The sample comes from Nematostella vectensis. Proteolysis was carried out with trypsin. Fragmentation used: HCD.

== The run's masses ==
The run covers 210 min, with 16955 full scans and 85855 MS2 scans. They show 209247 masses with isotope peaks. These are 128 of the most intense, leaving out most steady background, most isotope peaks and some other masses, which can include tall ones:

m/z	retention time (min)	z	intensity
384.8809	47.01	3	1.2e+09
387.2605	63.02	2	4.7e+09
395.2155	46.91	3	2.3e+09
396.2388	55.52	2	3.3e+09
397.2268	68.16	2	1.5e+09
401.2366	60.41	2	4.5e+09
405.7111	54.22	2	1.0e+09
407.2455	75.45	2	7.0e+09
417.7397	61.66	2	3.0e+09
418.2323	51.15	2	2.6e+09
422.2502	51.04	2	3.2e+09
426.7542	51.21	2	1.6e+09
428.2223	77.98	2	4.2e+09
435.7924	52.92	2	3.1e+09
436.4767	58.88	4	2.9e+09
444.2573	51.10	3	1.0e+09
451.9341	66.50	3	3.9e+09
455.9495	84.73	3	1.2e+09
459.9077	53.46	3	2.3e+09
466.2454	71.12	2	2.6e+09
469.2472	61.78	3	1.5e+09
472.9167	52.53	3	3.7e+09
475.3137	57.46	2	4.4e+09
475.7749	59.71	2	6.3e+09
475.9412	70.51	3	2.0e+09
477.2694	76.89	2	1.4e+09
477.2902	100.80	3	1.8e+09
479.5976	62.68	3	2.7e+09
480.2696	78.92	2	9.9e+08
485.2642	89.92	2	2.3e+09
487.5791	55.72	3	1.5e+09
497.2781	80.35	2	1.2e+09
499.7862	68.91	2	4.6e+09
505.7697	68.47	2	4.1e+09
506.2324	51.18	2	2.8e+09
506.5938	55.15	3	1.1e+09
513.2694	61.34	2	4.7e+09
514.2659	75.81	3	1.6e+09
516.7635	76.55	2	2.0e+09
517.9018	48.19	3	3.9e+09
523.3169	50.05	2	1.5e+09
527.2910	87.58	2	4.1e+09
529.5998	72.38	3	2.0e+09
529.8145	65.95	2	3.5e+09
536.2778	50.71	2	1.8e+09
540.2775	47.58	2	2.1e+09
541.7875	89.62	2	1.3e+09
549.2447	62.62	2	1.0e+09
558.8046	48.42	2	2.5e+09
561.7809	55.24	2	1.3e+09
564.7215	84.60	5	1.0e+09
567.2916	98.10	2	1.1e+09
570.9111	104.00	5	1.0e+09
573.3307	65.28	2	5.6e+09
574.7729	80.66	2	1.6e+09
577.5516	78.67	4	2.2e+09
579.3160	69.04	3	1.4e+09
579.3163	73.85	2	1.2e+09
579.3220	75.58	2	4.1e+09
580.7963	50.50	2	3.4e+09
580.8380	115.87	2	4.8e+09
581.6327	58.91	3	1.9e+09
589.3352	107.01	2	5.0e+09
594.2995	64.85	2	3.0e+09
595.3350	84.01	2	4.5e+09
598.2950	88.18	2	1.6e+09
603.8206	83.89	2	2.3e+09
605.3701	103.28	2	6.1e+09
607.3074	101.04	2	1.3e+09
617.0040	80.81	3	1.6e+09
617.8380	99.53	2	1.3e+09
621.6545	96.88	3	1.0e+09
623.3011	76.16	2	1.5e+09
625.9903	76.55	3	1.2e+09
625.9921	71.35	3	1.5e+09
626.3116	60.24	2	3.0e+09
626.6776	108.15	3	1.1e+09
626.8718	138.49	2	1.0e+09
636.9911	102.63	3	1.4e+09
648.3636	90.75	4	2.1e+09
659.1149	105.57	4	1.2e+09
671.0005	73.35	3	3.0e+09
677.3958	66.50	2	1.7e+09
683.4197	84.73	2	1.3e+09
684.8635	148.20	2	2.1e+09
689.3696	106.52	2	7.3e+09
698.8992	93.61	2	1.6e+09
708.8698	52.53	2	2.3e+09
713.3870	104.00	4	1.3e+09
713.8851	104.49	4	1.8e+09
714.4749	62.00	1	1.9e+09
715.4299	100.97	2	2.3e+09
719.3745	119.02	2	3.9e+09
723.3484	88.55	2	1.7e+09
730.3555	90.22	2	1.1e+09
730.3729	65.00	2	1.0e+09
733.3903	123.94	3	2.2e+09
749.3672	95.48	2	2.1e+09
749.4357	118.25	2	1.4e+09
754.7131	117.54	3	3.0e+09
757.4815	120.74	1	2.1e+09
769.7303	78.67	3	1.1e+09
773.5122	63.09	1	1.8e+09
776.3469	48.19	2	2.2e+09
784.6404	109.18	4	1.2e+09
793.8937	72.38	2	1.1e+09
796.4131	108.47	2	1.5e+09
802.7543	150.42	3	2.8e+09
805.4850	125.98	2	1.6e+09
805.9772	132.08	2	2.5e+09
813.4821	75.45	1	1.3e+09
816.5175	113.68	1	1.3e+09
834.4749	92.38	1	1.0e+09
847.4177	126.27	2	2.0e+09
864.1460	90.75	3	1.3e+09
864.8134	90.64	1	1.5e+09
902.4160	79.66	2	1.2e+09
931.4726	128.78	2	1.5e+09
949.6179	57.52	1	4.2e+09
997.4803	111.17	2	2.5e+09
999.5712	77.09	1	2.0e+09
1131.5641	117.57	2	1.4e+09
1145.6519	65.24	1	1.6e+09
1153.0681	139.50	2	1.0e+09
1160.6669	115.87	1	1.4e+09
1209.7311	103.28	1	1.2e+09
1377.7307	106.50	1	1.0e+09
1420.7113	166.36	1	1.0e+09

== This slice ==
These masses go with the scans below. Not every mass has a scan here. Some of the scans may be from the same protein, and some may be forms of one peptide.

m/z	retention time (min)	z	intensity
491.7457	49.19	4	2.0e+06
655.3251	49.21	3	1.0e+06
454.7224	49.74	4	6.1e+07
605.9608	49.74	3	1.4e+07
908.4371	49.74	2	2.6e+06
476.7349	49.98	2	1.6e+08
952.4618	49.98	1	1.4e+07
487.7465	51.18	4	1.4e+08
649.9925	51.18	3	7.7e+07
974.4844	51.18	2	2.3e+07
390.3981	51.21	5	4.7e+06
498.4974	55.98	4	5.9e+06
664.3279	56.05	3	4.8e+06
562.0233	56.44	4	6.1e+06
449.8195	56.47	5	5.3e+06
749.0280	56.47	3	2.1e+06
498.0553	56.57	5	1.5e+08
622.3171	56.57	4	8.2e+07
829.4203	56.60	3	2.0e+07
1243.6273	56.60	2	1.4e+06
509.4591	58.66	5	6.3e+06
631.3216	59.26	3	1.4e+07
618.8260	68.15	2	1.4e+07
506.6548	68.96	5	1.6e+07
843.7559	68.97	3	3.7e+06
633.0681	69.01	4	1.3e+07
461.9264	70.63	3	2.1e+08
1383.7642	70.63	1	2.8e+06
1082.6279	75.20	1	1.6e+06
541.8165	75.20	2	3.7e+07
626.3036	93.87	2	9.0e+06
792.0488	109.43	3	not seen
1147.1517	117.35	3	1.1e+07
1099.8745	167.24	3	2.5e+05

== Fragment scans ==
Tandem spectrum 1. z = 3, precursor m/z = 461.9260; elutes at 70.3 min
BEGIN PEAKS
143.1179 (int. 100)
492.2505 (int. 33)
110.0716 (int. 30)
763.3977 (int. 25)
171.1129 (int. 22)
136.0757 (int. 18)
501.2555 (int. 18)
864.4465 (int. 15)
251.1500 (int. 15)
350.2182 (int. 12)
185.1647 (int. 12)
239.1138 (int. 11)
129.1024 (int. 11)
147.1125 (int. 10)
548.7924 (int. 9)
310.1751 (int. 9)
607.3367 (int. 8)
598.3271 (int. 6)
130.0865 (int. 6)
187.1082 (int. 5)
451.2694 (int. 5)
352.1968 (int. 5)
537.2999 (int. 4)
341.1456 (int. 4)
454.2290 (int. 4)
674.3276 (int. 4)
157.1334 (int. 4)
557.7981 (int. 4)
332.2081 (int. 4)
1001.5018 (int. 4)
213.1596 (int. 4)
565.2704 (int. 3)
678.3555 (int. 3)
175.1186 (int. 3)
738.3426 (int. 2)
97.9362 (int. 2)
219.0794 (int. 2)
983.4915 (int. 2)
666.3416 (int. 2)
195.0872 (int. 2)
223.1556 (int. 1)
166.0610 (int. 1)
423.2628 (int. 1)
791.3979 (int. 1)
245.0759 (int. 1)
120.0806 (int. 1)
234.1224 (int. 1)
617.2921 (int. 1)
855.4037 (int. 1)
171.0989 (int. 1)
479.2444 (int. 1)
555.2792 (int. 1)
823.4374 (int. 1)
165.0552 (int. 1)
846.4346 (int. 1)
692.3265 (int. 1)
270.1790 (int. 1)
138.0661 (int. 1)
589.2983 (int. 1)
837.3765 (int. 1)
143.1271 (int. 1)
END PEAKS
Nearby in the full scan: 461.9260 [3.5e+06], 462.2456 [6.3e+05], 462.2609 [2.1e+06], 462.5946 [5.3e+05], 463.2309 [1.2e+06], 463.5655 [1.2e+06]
Putative peptide: GLVLHTPENLYK, probability 0.99
Source protein: Amidohydrolase 3 domain-containing protein (NEMVEDRAFT_v1g202708, A7RVE1)
Explained peaks:
ion	m/z
Imm-H	110.0716
y1-H2O	129.1024
y1-NH3	130.0865
Imm-Y	136.0757
a2	143.1179
y1	147.1125
b2	171.1129
internal-LV-CO	185.1647
internal-LV	213.1596
internal-LH-CO	223.1556
internal-HT	239.1138
internal-LH	251.1500
b3	270.1790
y2	310.1751
internal-PEN	341.1456
internal-VLH	350.2182
internal-LHT	352.1968
y3	423.2628
internal-VLHT	451.2694
internal-PENL	454.2290
y8-H2O^2	492.2505
y8^2	501.2555
y4	537.2999
y9-H2O^2	548.7924
y9^2	557.7981
y10-H2O^2	598.3271
y10^2	607.3367
internal-PENLY	617.2921
y5	666.3416
y6	763.3977
y7-H2O	846.4346
y7	864.4465
y8-H2O	983.4915
y8	1001.5018

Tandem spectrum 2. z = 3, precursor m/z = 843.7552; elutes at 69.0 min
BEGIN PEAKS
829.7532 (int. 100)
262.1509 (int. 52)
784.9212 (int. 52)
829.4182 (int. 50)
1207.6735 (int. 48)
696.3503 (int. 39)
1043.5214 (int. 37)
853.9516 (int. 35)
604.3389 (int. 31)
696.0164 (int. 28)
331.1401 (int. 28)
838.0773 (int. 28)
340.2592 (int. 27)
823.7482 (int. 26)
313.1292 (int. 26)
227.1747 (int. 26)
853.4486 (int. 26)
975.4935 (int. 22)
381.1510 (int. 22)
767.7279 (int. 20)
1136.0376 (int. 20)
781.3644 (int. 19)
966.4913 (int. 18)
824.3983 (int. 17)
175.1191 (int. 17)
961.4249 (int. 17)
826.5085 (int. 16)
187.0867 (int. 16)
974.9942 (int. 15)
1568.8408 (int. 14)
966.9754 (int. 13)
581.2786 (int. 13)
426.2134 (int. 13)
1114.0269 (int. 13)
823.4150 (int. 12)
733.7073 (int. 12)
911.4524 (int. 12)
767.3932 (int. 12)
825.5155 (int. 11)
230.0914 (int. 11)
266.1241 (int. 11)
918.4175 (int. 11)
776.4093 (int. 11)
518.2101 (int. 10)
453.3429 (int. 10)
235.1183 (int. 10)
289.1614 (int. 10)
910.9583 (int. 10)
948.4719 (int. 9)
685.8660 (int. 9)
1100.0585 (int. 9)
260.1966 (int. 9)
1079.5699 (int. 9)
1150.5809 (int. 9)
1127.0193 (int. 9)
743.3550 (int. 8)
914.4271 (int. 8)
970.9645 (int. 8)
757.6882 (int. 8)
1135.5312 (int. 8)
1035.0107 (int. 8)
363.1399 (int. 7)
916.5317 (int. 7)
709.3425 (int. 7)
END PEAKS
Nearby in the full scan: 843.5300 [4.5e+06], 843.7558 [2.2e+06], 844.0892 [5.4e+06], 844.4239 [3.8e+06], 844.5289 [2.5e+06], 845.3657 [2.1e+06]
Putative peptide: (carb)-WTIHQDHPTYPGHARPFANIK, probability 0.90
Source protein: Amidohydrolase 3 domain-containing protein (NEMVEDRAFT_v1g202708, A7RVE1)
Explained peaks:
ion	m/z
b1	230.0914
y2	260.1966
internal-GHA	266.1241
b2-H2O	313.1292
b2	331.1401
internal-HQD	381.1510
b3-H2O	426.2134
internal-HQDH	518.2101
b4	581.2786
y11^2	604.3389
y12^2	685.8660
y18^3	696.0164
y18^3 M+1	696.3503
b5	709.3425
y19^3	733.7073
y20^3	767.3932
y20^3 M+1	767.7279
y14-NH3^2	776.4093
y14^2	784.9212
precursor-NH3^3	838.0773
y15^2	853.4486
y15^2 M+1	853.9516
y16^2	910.9583
y16^2 M+1	911.4524
y8	916.5317
b7	961.4249
y17-NH3^2	966.4913
y17^2	974.9942
y17^2 M+1	975.4935
y18-NH3^2	1035.0107
y18^2	1043.5214
y19^2	1100.0585
b19-NH3^2	1127.0193
b19^2	1135.5312
b19^2 M+1	1136.0376
y20^2	1150.5809
y11	1207.6735
y14	1568.8408

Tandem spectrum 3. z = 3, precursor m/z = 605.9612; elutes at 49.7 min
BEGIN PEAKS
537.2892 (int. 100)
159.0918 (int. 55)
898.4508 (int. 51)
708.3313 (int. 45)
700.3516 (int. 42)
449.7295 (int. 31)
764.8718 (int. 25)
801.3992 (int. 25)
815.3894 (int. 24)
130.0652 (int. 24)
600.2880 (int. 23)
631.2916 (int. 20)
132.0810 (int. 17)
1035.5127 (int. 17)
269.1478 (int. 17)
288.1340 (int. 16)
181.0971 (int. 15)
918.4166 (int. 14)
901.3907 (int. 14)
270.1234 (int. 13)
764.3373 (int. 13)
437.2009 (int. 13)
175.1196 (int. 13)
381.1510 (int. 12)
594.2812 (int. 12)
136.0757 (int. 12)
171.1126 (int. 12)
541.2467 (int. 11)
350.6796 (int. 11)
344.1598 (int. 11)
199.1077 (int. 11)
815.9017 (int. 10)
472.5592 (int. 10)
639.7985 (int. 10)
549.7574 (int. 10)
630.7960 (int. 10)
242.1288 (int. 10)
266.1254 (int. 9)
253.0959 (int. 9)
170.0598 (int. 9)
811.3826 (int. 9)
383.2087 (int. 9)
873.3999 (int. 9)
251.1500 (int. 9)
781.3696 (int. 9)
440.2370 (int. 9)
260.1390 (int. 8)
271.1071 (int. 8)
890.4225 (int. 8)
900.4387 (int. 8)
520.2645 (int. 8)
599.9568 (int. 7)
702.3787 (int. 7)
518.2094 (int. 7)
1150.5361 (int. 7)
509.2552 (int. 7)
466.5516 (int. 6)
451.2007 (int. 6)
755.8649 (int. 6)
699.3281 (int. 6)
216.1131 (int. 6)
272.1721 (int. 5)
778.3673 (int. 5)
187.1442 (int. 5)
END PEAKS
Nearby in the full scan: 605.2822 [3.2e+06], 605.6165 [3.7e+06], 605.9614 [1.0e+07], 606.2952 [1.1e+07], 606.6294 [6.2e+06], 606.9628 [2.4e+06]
Putative peptide: WTIHQDHPTYPGHAR, probability 0.99
Source protein: Amidohydrolase 3 domain-containing protein (NEMVEDRAFT_v1g202708, A7RVE1)
Explained peaks:
ion	m/z
Imm-Y	136.0757
Imm-W	159.0918
internal-PT-CO	171.1126
y1	175.1196
internal-PT-H2O	181.0971
internal-PT	199.1077
internal-IH	251.1500
a2	260.1390
internal-HQ	266.1254
y5^2	269.1478
b2-H2O	270.1234
b2	288.1340
y6^2	350.6796
internal-HQD	381.1510
y4	440.2370
y8^2	449.7295
b7-NH3^2	451.2007
y12^3	472.5592
y9-H2O^2	509.2552
internal-HQDH	518.2094
b4-H2O	520.2645
y5	537.2892
b9-H2O^2	549.7574
precursor-H2O^3	599.9568
precursor-NH3^3	600.2880
y11-H2O^2	630.7960
b10-H2O^2	631.2916
y11^2	639.7985
y12-H2O^2	699.3281
y6	700.3516
y12^2	708.3313
y13-H2O^2	755.8649
b6-NH3	764.3373
y13^2	764.8718
b6	781.3696
y7	801.3992
y14^2	815.3894
a7	890.4225
y8	898.4508
b7-NH3	901.3907
b7	918.4166
y9	1035.5127
y10	1150.5361

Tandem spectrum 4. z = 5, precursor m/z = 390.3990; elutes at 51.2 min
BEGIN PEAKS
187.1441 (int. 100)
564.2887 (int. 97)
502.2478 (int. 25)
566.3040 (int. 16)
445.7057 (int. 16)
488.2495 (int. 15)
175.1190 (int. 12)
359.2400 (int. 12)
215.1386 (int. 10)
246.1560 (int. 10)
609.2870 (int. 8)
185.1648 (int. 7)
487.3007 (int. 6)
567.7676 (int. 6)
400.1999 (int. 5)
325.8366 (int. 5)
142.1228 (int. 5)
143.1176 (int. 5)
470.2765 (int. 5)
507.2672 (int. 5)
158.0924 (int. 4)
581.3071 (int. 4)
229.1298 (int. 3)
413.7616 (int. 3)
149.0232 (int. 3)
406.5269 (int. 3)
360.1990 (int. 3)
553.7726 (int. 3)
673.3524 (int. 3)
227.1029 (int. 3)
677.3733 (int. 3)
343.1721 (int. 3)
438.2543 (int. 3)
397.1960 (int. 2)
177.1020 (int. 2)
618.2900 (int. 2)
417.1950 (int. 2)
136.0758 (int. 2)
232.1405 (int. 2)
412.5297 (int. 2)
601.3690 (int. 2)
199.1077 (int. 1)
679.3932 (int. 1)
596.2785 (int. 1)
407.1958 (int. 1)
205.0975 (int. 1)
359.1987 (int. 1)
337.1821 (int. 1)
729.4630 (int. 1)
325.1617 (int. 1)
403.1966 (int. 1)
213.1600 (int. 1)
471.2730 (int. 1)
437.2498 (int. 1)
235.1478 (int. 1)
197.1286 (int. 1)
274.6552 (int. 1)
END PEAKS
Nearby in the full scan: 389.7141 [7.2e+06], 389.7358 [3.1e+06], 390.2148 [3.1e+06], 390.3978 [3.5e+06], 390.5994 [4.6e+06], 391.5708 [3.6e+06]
Putative peptide: HRIEHC(cam)GLMTPEQIAR, probability 0.99
Source protein: Amidohydrolase 3 domain-containing protein (NEMVEDRAFT_v1g202708, A7RVE1)
Explained peaks:
ion	m/z
y1-NH3	158.0924
y1	175.1190
y2-NH3	229.1298
y2	246.1560
b5^2	337.1821
y3	359.2400
b10^3	412.5297
b6^2	417.1950
b7^2	445.7057
y4-NH3	470.2765
y4	487.3007
b8^2	502.2478
b9^2	567.7676
b10-H2O^2	609.2870
b10^2	618.2900
b5	673.3524

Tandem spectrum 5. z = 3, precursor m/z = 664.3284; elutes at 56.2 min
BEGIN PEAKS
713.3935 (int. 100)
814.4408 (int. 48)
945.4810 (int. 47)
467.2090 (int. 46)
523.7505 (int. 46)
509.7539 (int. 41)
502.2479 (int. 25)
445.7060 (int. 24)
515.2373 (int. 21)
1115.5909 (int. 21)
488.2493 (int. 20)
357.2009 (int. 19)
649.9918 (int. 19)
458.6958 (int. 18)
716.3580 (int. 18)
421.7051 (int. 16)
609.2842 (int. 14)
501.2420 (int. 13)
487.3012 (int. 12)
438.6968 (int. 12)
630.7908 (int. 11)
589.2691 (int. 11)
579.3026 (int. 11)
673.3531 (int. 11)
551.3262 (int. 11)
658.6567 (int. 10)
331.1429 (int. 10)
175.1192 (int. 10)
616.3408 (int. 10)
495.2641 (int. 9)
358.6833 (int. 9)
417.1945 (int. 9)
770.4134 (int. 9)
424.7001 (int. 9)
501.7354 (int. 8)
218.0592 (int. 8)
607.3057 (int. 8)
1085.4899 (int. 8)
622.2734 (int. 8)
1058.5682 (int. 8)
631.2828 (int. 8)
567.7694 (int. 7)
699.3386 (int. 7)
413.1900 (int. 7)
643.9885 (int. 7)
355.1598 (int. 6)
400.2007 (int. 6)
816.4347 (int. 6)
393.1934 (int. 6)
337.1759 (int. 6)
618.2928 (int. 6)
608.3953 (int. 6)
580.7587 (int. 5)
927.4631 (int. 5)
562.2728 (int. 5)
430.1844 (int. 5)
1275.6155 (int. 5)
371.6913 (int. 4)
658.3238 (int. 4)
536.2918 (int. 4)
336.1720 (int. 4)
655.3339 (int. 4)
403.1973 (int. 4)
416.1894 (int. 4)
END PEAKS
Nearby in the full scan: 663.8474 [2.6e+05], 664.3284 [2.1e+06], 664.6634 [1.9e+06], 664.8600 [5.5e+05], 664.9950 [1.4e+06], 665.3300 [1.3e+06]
Against scan 4, this peptide measures about 43.00 Da heavier. Shared peaks include that scan's y1 and y4. Shifted by that mass, divided by the ion's charge: scan 4's b5 to 716.3580, b5^2 to 358.6833, b6^2 to 438.6968, b7^2 to 467.2090, b8^2 to 523.7505.
Putative peptide: (carb)-HRIEHC(cam)GLMTPEQIAR, probability 0.85
Source protein: Amidohydrolase 3 domain-containing protein (NEMVEDRAFT_v1g202708, A7RVE1)
Explained peaks:
ion	m/z
y1	175.1192
internal-C(cam)G	218.0592
internal-C(cam)GL	331.1429
b2	337.1759
internal-PEQ	355.1598
y6^2	357.2009
b5^2	358.6833
b6-NH3^2	430.1844
b6^2	438.6968
b7-NH3^2	458.6958
b7^2	467.2090
y4	487.3012
b8-NH3^2	515.2373
b8^2	523.7505
internal-RIEH	536.2918
b4-NH3	562.2728
b4	579.3026
b9-NH3^2	580.7587
b9^2	589.2691
y5	616.3408
b10-H2O^2	630.7908
b10-NH3^2	631.2828
precursor-H2O^3	658.3238
precursor-NH3^3	658.6567
b5-NH3	699.3386
y6	713.3935
b5	716.3580
y7	814.4408
y8-H2O	927.4631
y8	945.4810
y9	1058.5682
y10	1115.5909
y11	1275.6155

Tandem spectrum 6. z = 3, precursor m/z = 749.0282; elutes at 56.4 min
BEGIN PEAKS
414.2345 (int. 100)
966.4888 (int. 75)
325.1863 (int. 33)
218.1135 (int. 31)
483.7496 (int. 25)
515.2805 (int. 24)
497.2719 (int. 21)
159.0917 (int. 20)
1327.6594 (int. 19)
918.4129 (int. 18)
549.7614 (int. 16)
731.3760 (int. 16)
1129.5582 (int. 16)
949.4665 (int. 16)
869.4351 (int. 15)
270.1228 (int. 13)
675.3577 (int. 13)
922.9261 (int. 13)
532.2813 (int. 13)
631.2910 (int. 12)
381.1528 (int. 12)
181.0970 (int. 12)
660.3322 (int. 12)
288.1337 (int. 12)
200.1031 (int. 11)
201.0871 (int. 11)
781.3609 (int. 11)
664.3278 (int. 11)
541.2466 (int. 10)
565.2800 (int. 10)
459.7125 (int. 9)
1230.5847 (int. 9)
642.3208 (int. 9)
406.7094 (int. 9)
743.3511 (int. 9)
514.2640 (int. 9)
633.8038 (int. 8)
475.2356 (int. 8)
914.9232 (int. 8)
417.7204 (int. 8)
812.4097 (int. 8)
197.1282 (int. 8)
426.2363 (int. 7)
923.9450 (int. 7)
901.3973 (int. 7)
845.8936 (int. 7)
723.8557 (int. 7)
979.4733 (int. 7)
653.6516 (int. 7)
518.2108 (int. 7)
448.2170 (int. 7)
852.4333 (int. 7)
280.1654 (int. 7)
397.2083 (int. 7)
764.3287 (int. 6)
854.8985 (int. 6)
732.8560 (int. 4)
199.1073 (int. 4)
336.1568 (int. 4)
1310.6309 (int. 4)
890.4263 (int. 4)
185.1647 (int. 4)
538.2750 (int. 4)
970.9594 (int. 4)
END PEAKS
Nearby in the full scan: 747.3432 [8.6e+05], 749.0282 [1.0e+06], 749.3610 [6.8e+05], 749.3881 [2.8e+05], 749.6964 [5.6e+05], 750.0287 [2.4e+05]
Relative to scan 3, this peptide measures about 429.20 Da heavier. The peaks in common include scan 3's b2, b6 and b7. Moved by the same mass, divided by the ion's charge: that scan's y4 to 869.4351 (y8 here), y5 to 966.4888 (y9 here), y5^2 to 483.7496 (y9^2 here), y6 to 1129.5582 (y10 here), y6^2 to 565.2800 (y10^2 here).
Putative peptide: WTIHQDHPTYPGHARPFAN, probability 0.99
Source protein: Amidohydrolase 3 domain-containing protein (NEMVEDRAFT_v1g202708, A7RVE1)
Explained peaks:
ion	m/z
Imm-W	159.0917
internal-PT-H2O	181.0970
internal-PT	199.1073
b2-H2O	270.1228
b2	288.1337
internal-HQD	381.1528
y7^2	406.7094
y4	448.2170
b7^2	459.7125
y9-NH3^2	475.2356
y9^2	483.7496
internal-HQDH	518.2108
b4	538.2750
b9-H2O^2	549.7614
y10^2	565.2800
b10-H2O^2	631.2910
y12^2	664.3278
y6	675.3577
y13-H2O^2	723.8557
y13^2	732.8560
precursor-NH3^3	743.3511
b6-NH3	764.3287
b6	781.3609
y7	812.4097
y15-NH3^2	845.8936
y8	869.4351
b15-H2O^2	890.4263
b7-NH3	901.3973
b7	918.4129
y16^2	922.9261
y9-NH3	949.4665
y9	966.4888
y17-NH3^2	970.9594
y17^2	979.4733
y10	1129.5582
y11	1230.5847
y12-NH3	1310.6309
y12	1327.6594

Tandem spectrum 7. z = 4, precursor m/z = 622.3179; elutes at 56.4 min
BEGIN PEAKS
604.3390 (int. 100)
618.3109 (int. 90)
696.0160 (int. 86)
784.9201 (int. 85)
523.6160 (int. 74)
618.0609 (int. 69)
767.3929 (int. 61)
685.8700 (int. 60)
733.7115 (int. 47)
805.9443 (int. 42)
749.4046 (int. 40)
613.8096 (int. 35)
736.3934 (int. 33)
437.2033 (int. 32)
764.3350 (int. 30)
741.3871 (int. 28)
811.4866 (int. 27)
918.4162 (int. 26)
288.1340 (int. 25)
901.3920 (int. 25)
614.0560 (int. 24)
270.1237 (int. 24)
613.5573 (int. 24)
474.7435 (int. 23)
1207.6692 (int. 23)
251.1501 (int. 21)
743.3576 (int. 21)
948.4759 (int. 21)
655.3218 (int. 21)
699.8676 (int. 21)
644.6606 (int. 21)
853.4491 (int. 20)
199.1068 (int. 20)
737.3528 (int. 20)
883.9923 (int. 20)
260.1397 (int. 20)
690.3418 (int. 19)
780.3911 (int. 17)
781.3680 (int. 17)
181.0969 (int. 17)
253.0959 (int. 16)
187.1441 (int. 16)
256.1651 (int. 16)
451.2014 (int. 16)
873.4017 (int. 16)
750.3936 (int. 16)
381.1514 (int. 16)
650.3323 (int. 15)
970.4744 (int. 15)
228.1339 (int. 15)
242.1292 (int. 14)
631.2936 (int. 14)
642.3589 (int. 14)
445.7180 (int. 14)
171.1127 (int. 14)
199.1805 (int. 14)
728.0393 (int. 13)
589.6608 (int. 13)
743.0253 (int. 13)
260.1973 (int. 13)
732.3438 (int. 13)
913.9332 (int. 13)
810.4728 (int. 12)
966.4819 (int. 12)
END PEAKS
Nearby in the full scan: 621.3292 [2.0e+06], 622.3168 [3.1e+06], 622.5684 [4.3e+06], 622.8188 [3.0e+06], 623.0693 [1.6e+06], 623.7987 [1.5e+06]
Compared with scan 2, the neutral mass is about 43.00 Da lighter. Recurring here: scan 2's y11, y11^2, y12^2, y14^2, y15^2, y18^3, y19^3 and y20^3. Moved by the same mass: that scan's b2 to 288.1340, b7 to 918.4162.
Putative peptide: WTIHQDHPTYPGHARPFANIK, probability 0.99
Source protein: Amidohydrolase 3 domain-containing protein (NEMVEDRAFT_v1g202708, A7RVE1)
Explained peaks:
ion	m/z
internal-PT-CO	171.1127
internal-PT-H2O	181.0969
internal-PT	199.1068
internal-NI	228.1339
internal-IH	251.1501
a2	260.1397
y2	260.1973
b2-H2O	270.1237
b2	288.1340
internal-HQD	381.1514
b7-NH3^2	451.2014
y14^3	523.6160
y11^2	604.3390
precursor-NH3^4	618.0609
precursor-NH3^4 M+1	618.3109
b10-H2O^2	631.2936
y17^3	650.3323
y12^2	685.8700
y18^3	696.0160
y19^3	733.7115
y13^2	736.3934
b19^3	743.0253
b19^3 M+1	743.3576
b6-NH3	764.3350
y20^3	767.3929
b6	781.3680
y14^2	784.9201
y15^2	853.4491
b7-NH3	901.3920
b7	918.4162
y17-NH3^2	966.4819
y11	1207.6692

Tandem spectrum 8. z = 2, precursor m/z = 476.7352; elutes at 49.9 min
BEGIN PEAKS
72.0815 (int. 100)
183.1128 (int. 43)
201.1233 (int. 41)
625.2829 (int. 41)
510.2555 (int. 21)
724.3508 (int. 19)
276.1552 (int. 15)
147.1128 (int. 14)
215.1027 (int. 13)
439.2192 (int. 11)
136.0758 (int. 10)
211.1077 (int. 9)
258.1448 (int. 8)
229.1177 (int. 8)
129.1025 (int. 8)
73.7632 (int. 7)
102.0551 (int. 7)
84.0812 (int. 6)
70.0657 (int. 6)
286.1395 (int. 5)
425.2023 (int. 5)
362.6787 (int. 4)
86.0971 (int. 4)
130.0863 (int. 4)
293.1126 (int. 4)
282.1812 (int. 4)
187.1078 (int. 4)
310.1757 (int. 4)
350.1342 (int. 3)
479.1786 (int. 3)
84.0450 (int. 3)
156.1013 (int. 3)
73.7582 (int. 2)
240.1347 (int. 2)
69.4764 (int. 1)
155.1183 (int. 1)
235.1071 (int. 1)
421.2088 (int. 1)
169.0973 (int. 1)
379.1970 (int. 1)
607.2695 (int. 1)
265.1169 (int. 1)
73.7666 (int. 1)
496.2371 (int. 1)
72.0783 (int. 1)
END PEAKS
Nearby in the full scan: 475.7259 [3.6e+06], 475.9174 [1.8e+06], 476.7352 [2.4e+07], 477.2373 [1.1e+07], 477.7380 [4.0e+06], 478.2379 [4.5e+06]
Putative peptide: EVVDAYEK, probability 0.99
Source protein: Amidohydrolase 3 domain-containing protein (NEMVEDRAFT_v1g202708, A7RVE1)
Explained peaks:
ion	m/z
Imm-V	72.0815
Imm-E-H2O	84.0450
Imm-K-NH3	84.0812
a1	102.0551
y1-H2O	129.1025
y1-NH3	130.0863
Imm-Y	136.0758
y1	147.1128
internal-VD-CO	187.1078
a2	201.1233
b2-H2O	211.1077
internal-VD	215.1027
b2	229.1177
internal-AY	235.1071
y2-H2O	258.1448
internal-YE-CO	265.1169
y2	276.1552
internal-VDA	286.1395
internal-YE	293.1126
b3-H2O	310.1757
internal-DAY	350.1342
y6^2	362.6787
y3-H2O	421.2088
b4-H2O	425.2023
y3	439.2192
internal-DAYE	479.1786
b5-H2O	496.2371
y4	510.2555
y5-H2O	607.2695
y5	625.2829
y6	724.3508

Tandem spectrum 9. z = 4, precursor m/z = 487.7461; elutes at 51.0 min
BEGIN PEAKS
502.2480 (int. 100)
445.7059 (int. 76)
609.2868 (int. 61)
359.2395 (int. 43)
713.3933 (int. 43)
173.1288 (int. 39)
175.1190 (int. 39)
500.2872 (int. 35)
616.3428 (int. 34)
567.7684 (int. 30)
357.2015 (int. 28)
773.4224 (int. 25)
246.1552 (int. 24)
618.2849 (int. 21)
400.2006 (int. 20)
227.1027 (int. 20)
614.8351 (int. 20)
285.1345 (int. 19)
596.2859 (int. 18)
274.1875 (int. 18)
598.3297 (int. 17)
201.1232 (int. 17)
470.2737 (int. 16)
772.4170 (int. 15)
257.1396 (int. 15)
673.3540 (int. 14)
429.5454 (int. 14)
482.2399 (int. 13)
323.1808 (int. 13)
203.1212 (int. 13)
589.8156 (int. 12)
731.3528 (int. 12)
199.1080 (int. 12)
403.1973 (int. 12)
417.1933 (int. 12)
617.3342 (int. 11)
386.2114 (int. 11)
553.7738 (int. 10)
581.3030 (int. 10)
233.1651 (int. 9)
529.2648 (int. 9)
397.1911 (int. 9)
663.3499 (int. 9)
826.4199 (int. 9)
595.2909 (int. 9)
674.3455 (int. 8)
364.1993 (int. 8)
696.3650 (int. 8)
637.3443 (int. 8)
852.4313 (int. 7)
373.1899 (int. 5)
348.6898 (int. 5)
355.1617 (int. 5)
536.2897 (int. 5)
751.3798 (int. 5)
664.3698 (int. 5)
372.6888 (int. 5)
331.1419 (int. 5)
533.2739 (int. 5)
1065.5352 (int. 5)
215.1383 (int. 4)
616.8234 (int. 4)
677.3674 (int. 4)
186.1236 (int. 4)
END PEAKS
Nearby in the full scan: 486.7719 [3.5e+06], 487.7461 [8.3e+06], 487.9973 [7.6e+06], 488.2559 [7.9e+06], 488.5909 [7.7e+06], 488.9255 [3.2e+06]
Same neutral mass as scan 4, in a different charge state and at about the same time. Recurring here: that scan's b6^2, b7^2, b8^2, b9^2, b10^2, y1, y2 and y3.
Putative peptide: HRIEHC(cam)GLMTPEQIAR, probability 0.99
Source protein: Amidohydrolase 3 domain-containing protein (NEMVEDRAFT_v1g202708, A7RVE1)
Explained peaks:
ion	m/z
y1	175.1190
internal-TP	199.1080
internal-PE	227.1027
y2	246.1552
internal-C(cam)GL	331.1419
y6-NH3^2	348.6898
internal-PEQ	355.1617
y6^2	357.2015
y3	359.2395
b6^2	417.1933
b7^2	445.7059
y4-NH3	470.2737
b8^2	502.2480
b4	536.2897
b9^2	567.7684
y5-H2O	598.3297
b10-H2O^2	609.2868
y5	616.3428
b10^2	618.2849
b5	673.3540
y6-NH3	696.3650
y6	713.3933
Likely interfering peptide: HFINVTNHPEVR/3 at m/z 488.26, with y2 274.1875, b2 285.1345, y5 637.3443, y6 751.3798, b7 826.4199, y7 852.4313

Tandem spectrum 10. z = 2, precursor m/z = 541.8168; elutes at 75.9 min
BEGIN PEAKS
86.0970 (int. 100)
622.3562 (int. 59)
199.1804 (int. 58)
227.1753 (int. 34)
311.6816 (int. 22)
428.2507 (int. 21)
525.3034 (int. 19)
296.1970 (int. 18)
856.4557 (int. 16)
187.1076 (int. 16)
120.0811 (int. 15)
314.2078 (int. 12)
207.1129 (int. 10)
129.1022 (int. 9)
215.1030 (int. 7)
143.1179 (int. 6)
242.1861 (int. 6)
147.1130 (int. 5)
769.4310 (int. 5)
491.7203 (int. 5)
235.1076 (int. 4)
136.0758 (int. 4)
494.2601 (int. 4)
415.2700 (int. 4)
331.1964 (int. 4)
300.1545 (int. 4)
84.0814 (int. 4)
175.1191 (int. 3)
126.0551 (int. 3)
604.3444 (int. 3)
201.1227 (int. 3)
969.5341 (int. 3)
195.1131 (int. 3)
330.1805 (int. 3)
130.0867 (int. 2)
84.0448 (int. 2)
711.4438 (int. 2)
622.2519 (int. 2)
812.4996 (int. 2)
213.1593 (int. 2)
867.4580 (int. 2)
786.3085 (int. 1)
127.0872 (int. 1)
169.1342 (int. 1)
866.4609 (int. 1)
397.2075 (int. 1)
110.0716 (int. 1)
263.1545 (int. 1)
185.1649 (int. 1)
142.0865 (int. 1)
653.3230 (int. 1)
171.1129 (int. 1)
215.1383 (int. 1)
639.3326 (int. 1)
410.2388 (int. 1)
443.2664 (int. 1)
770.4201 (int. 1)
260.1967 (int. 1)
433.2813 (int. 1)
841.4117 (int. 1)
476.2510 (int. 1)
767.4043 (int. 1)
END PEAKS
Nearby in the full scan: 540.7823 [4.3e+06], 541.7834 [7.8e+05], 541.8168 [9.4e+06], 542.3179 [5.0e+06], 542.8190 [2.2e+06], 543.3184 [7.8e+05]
Putative peptide: ILSFPPPPSK, probability 0.99
Source protein: Amidohydrolase 3 domain-containing protein (NEMVEDRAFT_v1g202708, A7RVE1)
Explained peaks:
ion	m/z
Imm-K-NH3	84.0814
Imm-L/I	86.0970
Imm-F	120.0811
y1-H2O	129.1022
y1-NH3	130.0867
y1	147.1130
internal-PP	195.1131
a2	199.1804
internal-LS	201.1227
internal-SF-CO	207.1129
b2	227.1753
internal-SF	235.1076
y5^2	263.1545
b3-H2O	296.1970
y6^2	311.6816
b3	314.2078
y3	331.1964
y4-H2O	410.2388
y4	428.2507
b4-H2O	443.2664
internal-PPPPS	476.2510
y5	525.3034
y6-H2O	604.3444
y6	622.3562
y7	769.4310
y8	856.4557
y9	969.5341

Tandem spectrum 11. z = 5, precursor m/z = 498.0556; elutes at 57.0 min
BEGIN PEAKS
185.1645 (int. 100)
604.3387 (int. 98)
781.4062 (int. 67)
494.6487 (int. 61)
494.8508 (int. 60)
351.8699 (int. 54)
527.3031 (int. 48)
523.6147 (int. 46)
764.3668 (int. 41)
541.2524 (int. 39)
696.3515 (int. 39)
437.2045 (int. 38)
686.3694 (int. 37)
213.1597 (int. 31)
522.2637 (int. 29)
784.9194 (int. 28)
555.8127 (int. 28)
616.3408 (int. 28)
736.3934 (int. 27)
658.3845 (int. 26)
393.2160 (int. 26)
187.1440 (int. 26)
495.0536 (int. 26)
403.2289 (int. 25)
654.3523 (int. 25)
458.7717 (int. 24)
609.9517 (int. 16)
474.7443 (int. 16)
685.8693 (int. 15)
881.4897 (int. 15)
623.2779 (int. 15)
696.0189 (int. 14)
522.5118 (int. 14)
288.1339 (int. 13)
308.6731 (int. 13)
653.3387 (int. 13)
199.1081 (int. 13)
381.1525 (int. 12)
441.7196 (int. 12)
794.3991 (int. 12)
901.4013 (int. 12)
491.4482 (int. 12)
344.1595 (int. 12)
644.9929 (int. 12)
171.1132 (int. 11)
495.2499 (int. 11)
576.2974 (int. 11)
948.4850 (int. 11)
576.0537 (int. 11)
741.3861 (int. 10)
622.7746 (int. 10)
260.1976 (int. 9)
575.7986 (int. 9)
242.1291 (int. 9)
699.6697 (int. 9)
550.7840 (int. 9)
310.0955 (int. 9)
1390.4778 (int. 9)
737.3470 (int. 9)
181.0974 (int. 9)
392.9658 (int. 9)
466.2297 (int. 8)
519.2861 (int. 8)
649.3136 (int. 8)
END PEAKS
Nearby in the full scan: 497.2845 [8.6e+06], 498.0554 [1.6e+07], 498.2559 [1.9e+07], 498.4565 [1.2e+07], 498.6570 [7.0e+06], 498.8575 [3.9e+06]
The same neutral mass as scan 7, in a different charge state. Shared peaks include that scan's b2, y2, y11^2, y12^2, y13^2, y14^2, y14^3 and y18^3.
Putative peptide: WTIHQDHPTYPGHARPFANIK, probability 0.99
Source protein: Amidohydrolase 3 domain-containing protein (NEMVEDRAFT_v1g202708, A7RVE1)
Explained peaks:
ion	m/z
y2	260.1976
b2	288.1339
y9^3	351.8699
internal-HQD	381.1525
y11^3	403.2289
y8^2	458.7717
precursor-NH3^5	494.6487
precursor-NH3^5 M+1	494.8508
precursor-NH3^5 M+2	495.0536
precursor-NH3^5 M+3	495.2499
y14^3	523.6147
y9^2	527.3031
y10^2	555.8127
y11^2	604.3387
b5-NH3	649.3136
y12^2	685.8693
y18^3	696.0189
y13^2	736.3934
y14^2	784.9194
b7-NH3	901.4013

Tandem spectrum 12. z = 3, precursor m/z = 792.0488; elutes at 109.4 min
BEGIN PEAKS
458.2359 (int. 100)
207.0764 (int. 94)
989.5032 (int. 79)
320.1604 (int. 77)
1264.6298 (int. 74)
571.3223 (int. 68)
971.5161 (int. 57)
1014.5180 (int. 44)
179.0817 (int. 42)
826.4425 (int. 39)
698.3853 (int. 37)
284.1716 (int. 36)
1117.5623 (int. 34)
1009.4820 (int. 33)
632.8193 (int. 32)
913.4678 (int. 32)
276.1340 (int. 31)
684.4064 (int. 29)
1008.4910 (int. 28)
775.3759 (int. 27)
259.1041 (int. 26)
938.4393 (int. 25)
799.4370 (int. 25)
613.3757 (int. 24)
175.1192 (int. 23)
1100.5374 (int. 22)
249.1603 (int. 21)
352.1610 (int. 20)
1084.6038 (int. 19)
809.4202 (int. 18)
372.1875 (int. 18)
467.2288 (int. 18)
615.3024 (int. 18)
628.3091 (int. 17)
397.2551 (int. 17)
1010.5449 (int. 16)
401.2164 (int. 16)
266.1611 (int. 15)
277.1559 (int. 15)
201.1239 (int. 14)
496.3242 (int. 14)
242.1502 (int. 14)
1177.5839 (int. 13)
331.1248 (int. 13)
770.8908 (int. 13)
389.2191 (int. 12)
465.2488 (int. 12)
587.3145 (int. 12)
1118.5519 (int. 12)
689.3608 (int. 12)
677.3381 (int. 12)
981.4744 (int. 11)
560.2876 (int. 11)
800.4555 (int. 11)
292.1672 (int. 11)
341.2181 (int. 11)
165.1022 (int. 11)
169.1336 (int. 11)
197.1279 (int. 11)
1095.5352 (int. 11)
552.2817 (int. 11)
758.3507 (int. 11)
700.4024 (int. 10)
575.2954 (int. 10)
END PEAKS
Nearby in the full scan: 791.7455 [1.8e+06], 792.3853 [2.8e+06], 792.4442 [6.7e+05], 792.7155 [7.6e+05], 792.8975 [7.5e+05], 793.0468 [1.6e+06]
Putative peptide: VDHLYFYATSYTNDILGPER, probability 0.99
Source protein: Amidohydrolase 3 domain-containing protein (NEMVEDRAFT_v1g202708, A7RVE1)
Explained peaks:
ion	m/z
y1	175.1192
y5-H2O^2	277.1559
internal-TND	331.1248
b3	352.1610
y3	401.2164
y4	458.2359
b4	465.2488
y5	571.3223
b5	628.3091
y11^2	632.8193
y6	684.4064
b6	775.3759
y7	799.4370
y8	913.4678
b7	938.4393
b8	1009.4820
y9	1014.5180
y10	1177.5839
y11	1264.6298

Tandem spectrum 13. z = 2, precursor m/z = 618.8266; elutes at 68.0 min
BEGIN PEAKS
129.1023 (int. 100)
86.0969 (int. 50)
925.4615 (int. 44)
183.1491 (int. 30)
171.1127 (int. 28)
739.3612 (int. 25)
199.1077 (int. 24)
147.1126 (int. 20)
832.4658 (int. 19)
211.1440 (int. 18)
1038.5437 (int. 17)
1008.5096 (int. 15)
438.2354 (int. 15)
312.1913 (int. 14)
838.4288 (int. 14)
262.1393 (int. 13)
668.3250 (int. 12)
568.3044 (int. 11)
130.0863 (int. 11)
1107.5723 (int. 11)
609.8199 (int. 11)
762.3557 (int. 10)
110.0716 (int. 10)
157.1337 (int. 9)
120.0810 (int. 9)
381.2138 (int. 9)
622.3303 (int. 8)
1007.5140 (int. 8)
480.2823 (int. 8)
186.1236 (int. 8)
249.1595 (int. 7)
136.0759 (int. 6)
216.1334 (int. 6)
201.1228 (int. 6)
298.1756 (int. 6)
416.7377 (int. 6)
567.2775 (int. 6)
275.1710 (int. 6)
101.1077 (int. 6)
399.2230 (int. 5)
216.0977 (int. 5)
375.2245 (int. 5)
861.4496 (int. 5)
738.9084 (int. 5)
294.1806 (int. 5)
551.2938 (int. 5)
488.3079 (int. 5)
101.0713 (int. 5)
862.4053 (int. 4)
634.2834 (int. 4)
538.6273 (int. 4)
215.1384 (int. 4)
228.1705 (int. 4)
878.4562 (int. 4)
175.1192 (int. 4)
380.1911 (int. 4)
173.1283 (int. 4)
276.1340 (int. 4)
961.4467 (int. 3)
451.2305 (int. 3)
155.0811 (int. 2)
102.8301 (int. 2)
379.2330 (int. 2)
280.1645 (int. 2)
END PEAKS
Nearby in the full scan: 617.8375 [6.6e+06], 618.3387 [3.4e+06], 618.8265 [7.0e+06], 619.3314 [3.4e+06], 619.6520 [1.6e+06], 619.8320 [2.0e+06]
Putative peptide: TPLSVATEYGAK, probability 0.99
Source protein: Amidohydrolase 3 domain-containing protein (NEMVEDRAFT_v1g202708, A7RVE1)
Explained peaks:
ion	m/z
Imm-L/I	86.0969
Imm-K	101.1077
y1-H2O	129.1023
y1-NH3	130.0863
Imm-Y	136.0759
y1	147.1126
a2	171.1127
internal-PL-CO	183.1491
b2	199.1077
y2-NH3	201.1228
internal-PL	211.1440
y3	275.1710
internal-PLS-H2O	280.1645
b3-H2O	294.1806
internal-PLS	298.1756
b3	312.1913
b4-H2O	381.2138
b4	399.2230
y4	438.2354
b5-H2O	480.2823
y5	567.2775
y11^2	568.3044
precursor-H2O^2	609.8199
y6	668.3250
y7	739.3612
y8	838.4288
y9	925.4615
y10	1038.5437

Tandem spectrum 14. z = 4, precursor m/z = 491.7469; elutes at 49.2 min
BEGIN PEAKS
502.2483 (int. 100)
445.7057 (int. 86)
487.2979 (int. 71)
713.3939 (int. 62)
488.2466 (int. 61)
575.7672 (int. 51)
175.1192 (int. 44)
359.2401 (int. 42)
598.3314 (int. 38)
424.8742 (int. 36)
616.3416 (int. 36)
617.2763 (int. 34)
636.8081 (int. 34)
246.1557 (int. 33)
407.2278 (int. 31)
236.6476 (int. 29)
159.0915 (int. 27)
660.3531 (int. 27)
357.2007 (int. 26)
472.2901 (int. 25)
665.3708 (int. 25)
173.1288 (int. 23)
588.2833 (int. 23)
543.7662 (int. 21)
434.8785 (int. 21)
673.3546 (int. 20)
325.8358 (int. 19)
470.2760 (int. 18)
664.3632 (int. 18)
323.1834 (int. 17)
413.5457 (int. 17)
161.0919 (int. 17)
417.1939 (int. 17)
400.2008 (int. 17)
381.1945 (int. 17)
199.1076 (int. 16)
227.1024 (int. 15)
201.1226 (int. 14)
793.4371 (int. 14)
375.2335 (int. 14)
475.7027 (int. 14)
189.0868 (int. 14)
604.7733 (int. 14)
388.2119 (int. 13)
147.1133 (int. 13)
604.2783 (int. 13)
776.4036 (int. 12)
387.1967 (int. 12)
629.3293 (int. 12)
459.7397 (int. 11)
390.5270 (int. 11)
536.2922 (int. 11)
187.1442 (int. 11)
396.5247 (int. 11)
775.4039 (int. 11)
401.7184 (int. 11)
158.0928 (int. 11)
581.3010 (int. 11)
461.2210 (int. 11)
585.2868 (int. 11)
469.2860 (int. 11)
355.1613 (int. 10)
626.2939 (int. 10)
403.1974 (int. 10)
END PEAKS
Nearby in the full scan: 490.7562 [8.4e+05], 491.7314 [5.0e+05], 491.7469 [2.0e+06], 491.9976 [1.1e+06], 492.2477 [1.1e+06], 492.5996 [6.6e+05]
Compared with scan 4, the neutral mass is about 16.00 Da heavier. Shared peaks include that scan's b5, b6^2, b7^2, b8^2, y1, y2, y3 and y4. Moved by the same mass, divided by the ion's charge: scan 4's b9^2 to 575.7672, b10^2 to 626.2939.
Putative peptide: HRIEHC(cam)GLM(ox)TPEQIAR, probability 0.99
Source protein: Amidohydrolase 3 domain-containing protein (NEMVEDRAFT_v1g202708, A7RVE1)
Explained peaks:
ion	m/z
y1-NH3	158.0928
y1	175.1192
internal-TP	199.1076
internal-PE	227.1024
y2	246.1557
internal-PEQ	355.1613
y6^2	357.2007
y3	359.2401
b6^2	417.1939
b7^2	445.7057
y4-H2O	469.2860
y4-NH3	470.2760
y4	487.2979
b8^2	502.2483
b4	536.2922
b9^2	575.7672
y5-H2O	598.3314
y5	616.3416
b10^2	626.2939
b5	673.3546
y6	713.3939

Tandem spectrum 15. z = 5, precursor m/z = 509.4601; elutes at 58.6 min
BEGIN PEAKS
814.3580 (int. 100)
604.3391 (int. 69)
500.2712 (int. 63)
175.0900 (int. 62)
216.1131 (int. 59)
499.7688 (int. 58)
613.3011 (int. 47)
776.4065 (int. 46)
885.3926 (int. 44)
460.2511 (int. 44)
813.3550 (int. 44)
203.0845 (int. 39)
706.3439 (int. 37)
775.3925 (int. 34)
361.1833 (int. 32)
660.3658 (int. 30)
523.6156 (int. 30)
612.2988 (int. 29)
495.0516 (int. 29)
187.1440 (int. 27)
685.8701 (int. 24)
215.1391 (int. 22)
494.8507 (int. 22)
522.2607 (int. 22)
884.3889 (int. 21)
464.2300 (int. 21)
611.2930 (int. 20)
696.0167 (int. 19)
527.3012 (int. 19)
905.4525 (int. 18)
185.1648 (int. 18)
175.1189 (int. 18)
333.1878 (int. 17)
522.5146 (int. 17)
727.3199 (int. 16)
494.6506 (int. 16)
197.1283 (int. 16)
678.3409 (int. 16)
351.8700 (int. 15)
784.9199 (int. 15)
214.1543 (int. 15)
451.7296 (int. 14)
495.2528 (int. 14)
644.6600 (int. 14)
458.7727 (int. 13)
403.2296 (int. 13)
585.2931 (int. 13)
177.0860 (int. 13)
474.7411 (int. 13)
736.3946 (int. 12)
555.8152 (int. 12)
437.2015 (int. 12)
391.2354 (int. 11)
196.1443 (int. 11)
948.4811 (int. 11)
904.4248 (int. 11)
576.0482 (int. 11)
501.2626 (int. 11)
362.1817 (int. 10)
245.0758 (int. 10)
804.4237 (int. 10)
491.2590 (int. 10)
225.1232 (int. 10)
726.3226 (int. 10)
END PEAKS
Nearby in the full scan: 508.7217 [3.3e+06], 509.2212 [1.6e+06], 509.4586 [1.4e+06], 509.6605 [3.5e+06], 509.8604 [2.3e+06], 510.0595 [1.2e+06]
Putative peptide: WTIH(cam)QDHPTYPGHARPFANIK, probability 0.15; or WTIHQDH(cam)PTYPGHARPFANIK, probability 0.10; or (cam)-WTIHQDHPTYPGHARPFANIK, probability 0.05
Source protein: Amidohydrolase 3 domain-containing protein (NEMVEDRAFT_v1g202708, A7RVE1), if the peptide is right
Explained peaks for the first candidate:
ion	m/z
y9^3	351.8700
b5^2	362.1817
y11^3	403.2296
y8^2	458.7727
y14^3	523.6156
y9^2	527.3012
y10^2	555.8152
y11^2	604.3391
y12^2	685.8701
y13^2	736.3946
y14-NH3^2	776.4065
y14^2	784.9199

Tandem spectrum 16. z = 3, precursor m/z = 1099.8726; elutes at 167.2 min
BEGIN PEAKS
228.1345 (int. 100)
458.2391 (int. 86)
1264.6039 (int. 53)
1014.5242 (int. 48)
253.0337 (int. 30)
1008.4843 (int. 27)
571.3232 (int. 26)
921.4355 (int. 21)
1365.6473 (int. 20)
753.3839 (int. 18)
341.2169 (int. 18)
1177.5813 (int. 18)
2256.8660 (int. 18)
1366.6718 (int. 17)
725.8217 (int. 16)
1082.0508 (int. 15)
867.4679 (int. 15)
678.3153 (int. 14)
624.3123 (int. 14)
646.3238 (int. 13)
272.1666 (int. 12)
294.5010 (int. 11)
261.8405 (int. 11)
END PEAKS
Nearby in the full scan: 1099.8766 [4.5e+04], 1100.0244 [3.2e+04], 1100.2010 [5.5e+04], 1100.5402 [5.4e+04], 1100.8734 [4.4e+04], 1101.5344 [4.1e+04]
Compared with scan 12, the neutral mass is about 923.47 Da heavier. Shared peaks include that scan's y4, y5, y9, y10 and y11.
Putative peptide: LNIAMSFFVDHLYFYATSYTNDILGPER, probability 0.90
Source protein: Amidohydrolase 3 domain-containing protein (NEMVEDRAFT_v1g202708, A7RVE1)
Explained peaks:
ion	m/z
b2	228.1345
b3	341.2169
y4	458.2391
y5	571.3232
b17-H2O^2	1008.4843
y9	1014.5242
y10	1177.5813
y11	1264.6039
y12	1365.6473

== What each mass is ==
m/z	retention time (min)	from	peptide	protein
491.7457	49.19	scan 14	HRIEHC(cam)GLM(ox)TPEQIAR	Amidohydrolase 3 domain-containing protein (A7RVE1)
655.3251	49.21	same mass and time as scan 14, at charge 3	HRIEHC(cam)GLM(ox)TPEQIAR	Amidohydrolase 3 domain-containing protein (A7RVE1)
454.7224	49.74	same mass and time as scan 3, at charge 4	WTIHQDHPTYPGHAR	Amidohydrolase 3 domain-containing protein (A7RVE1)
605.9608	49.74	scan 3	WTIHQDHPTYPGHAR	Amidohydrolase 3 domain-containing protein (A7RVE1)
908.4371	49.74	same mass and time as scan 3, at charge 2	WTIHQDHPTYPGHAR	Amidohydrolase 3 domain-containing protein (A7RVE1)
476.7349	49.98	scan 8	EVVDAYEK	Amidohydrolase 3 domain-containing protein (A7RVE1)
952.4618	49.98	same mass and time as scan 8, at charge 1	EVVDAYEK	Amidohydrolase 3 domain-containing protein (A7RVE1)
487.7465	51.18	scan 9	HRIEHC(cam)GLMTPEQIAR	Amidohydrolase 3 domain-containing protein (A7RVE1)
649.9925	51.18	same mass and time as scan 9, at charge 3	HRIEHC(cam)GLMTPEQIAR	Amidohydrolase 3 domain-containing protein (A7RVE1)
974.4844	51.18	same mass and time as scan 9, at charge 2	HRIEHC(cam)GLMTPEQIAR	Amidohydrolase 3 domain-containing protein (A7RVE1)
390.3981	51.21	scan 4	HRIEHC(cam)GLMTPEQIAR	Amidohydrolase 3 domain-containing protein (A7RVE1)
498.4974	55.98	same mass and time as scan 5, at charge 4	(carb)-HRIEHC(cam)GLMTPEQIAR	Amidohydrolase 3 domain-containing protein (A7RVE1)
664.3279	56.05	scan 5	(carb)-HRIEHC(cam)GLMTPEQIAR	Amidohydrolase 3 domain-containing protein (A7RVE1)
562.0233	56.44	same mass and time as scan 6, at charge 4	WTIHQDHPTYPGHARPFAN	Amidohydrolase 3 domain-containing protein (A7RVE1)
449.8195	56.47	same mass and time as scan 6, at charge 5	WTIHQDHPTYPGHARPFAN	Amidohydrolase 3 domain-containing protein (A7RVE1)
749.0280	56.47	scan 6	WTIHQDHPTYPGHARPFAN	Amidohydrolase 3 domain-containing protein (A7RVE1)
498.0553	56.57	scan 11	WTIHQDHPTYPGHARPFANIK	Amidohydrolase 3 domain-containing protein (A7RVE1)
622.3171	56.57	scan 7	WTIHQDHPTYPGHARPFANIK	Amidohydrolase 3 domain-containing protein (A7RVE1)
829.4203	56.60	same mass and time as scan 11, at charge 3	WTIHQDHPTYPGHARPFANIK	Amidohydrolase 3 domain-containing protein (A7RVE1)
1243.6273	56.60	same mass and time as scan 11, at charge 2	WTIHQDHPTYPGHARPFANIK	Amidohydrolase 3 domain-containing protein (A7RVE1)
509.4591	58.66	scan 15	WTIH(cam)QDHPTYPGHARPFANIK (only a guess)	Amidohydrolase 3 domain-containing protein (A7RVE1), if the peptide is right
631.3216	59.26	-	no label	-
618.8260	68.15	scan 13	TPLSVATEYGAK	Amidohydrolase 3 domain-containing protein (A7RVE1)
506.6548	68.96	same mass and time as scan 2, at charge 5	(carb)-WTIHQDHPTYPGHARPFANIK	Amidohydrolase 3 domain-containing protein (A7RVE1)
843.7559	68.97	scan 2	(carb)-WTIHQDHPTYPGHARPFANIK	Amidohydrolase 3 domain-containing protein (A7RVE1)
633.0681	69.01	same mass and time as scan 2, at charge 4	(carb)-WTIHQDHPTYPGHARPFANIK	Amidohydrolase 3 domain-containing protein (A7RVE1)
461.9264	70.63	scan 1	GLVLHTPENLYK	Amidohydrolase 3 domain-containing protein (A7RVE1)
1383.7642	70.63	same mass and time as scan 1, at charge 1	GLVLHTPENLYK	Amidohydrolase 3 domain-containing protein (A7RVE1)
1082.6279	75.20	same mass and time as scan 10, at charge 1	ILSFPPPPSK	Amidohydrolase 3 domain-containing protein (A7RVE1)
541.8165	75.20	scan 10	ILSFPPPPSK	Amidohydrolase 3 domain-containing protein (A7RVE1)
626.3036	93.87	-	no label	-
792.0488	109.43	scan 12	VDHLYFYATSYTNDILGPER	Amidohydrolase 3 domain-containing protein (A7RVE1)
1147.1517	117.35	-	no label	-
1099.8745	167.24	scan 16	LNIAMSFFVDHLYFYATSYTNDILGPER	Amidohydrolase 3 domain-containing protein (A7RVE1)

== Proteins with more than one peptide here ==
- Scans 1, 2, 3, 4, 5, 6, 7, 8, 9, 10, 11, 12, 13, 14 and 16: 10 peptides of Amidohydrolase 3 domain-containing protein (NEMVEDRAFT_v1g202708, A7RVE1). These scans cover residues 320-341, 365-372, 385-400, 404-431 and 436-468 of its 572 residues. Scan 15 may belong here too.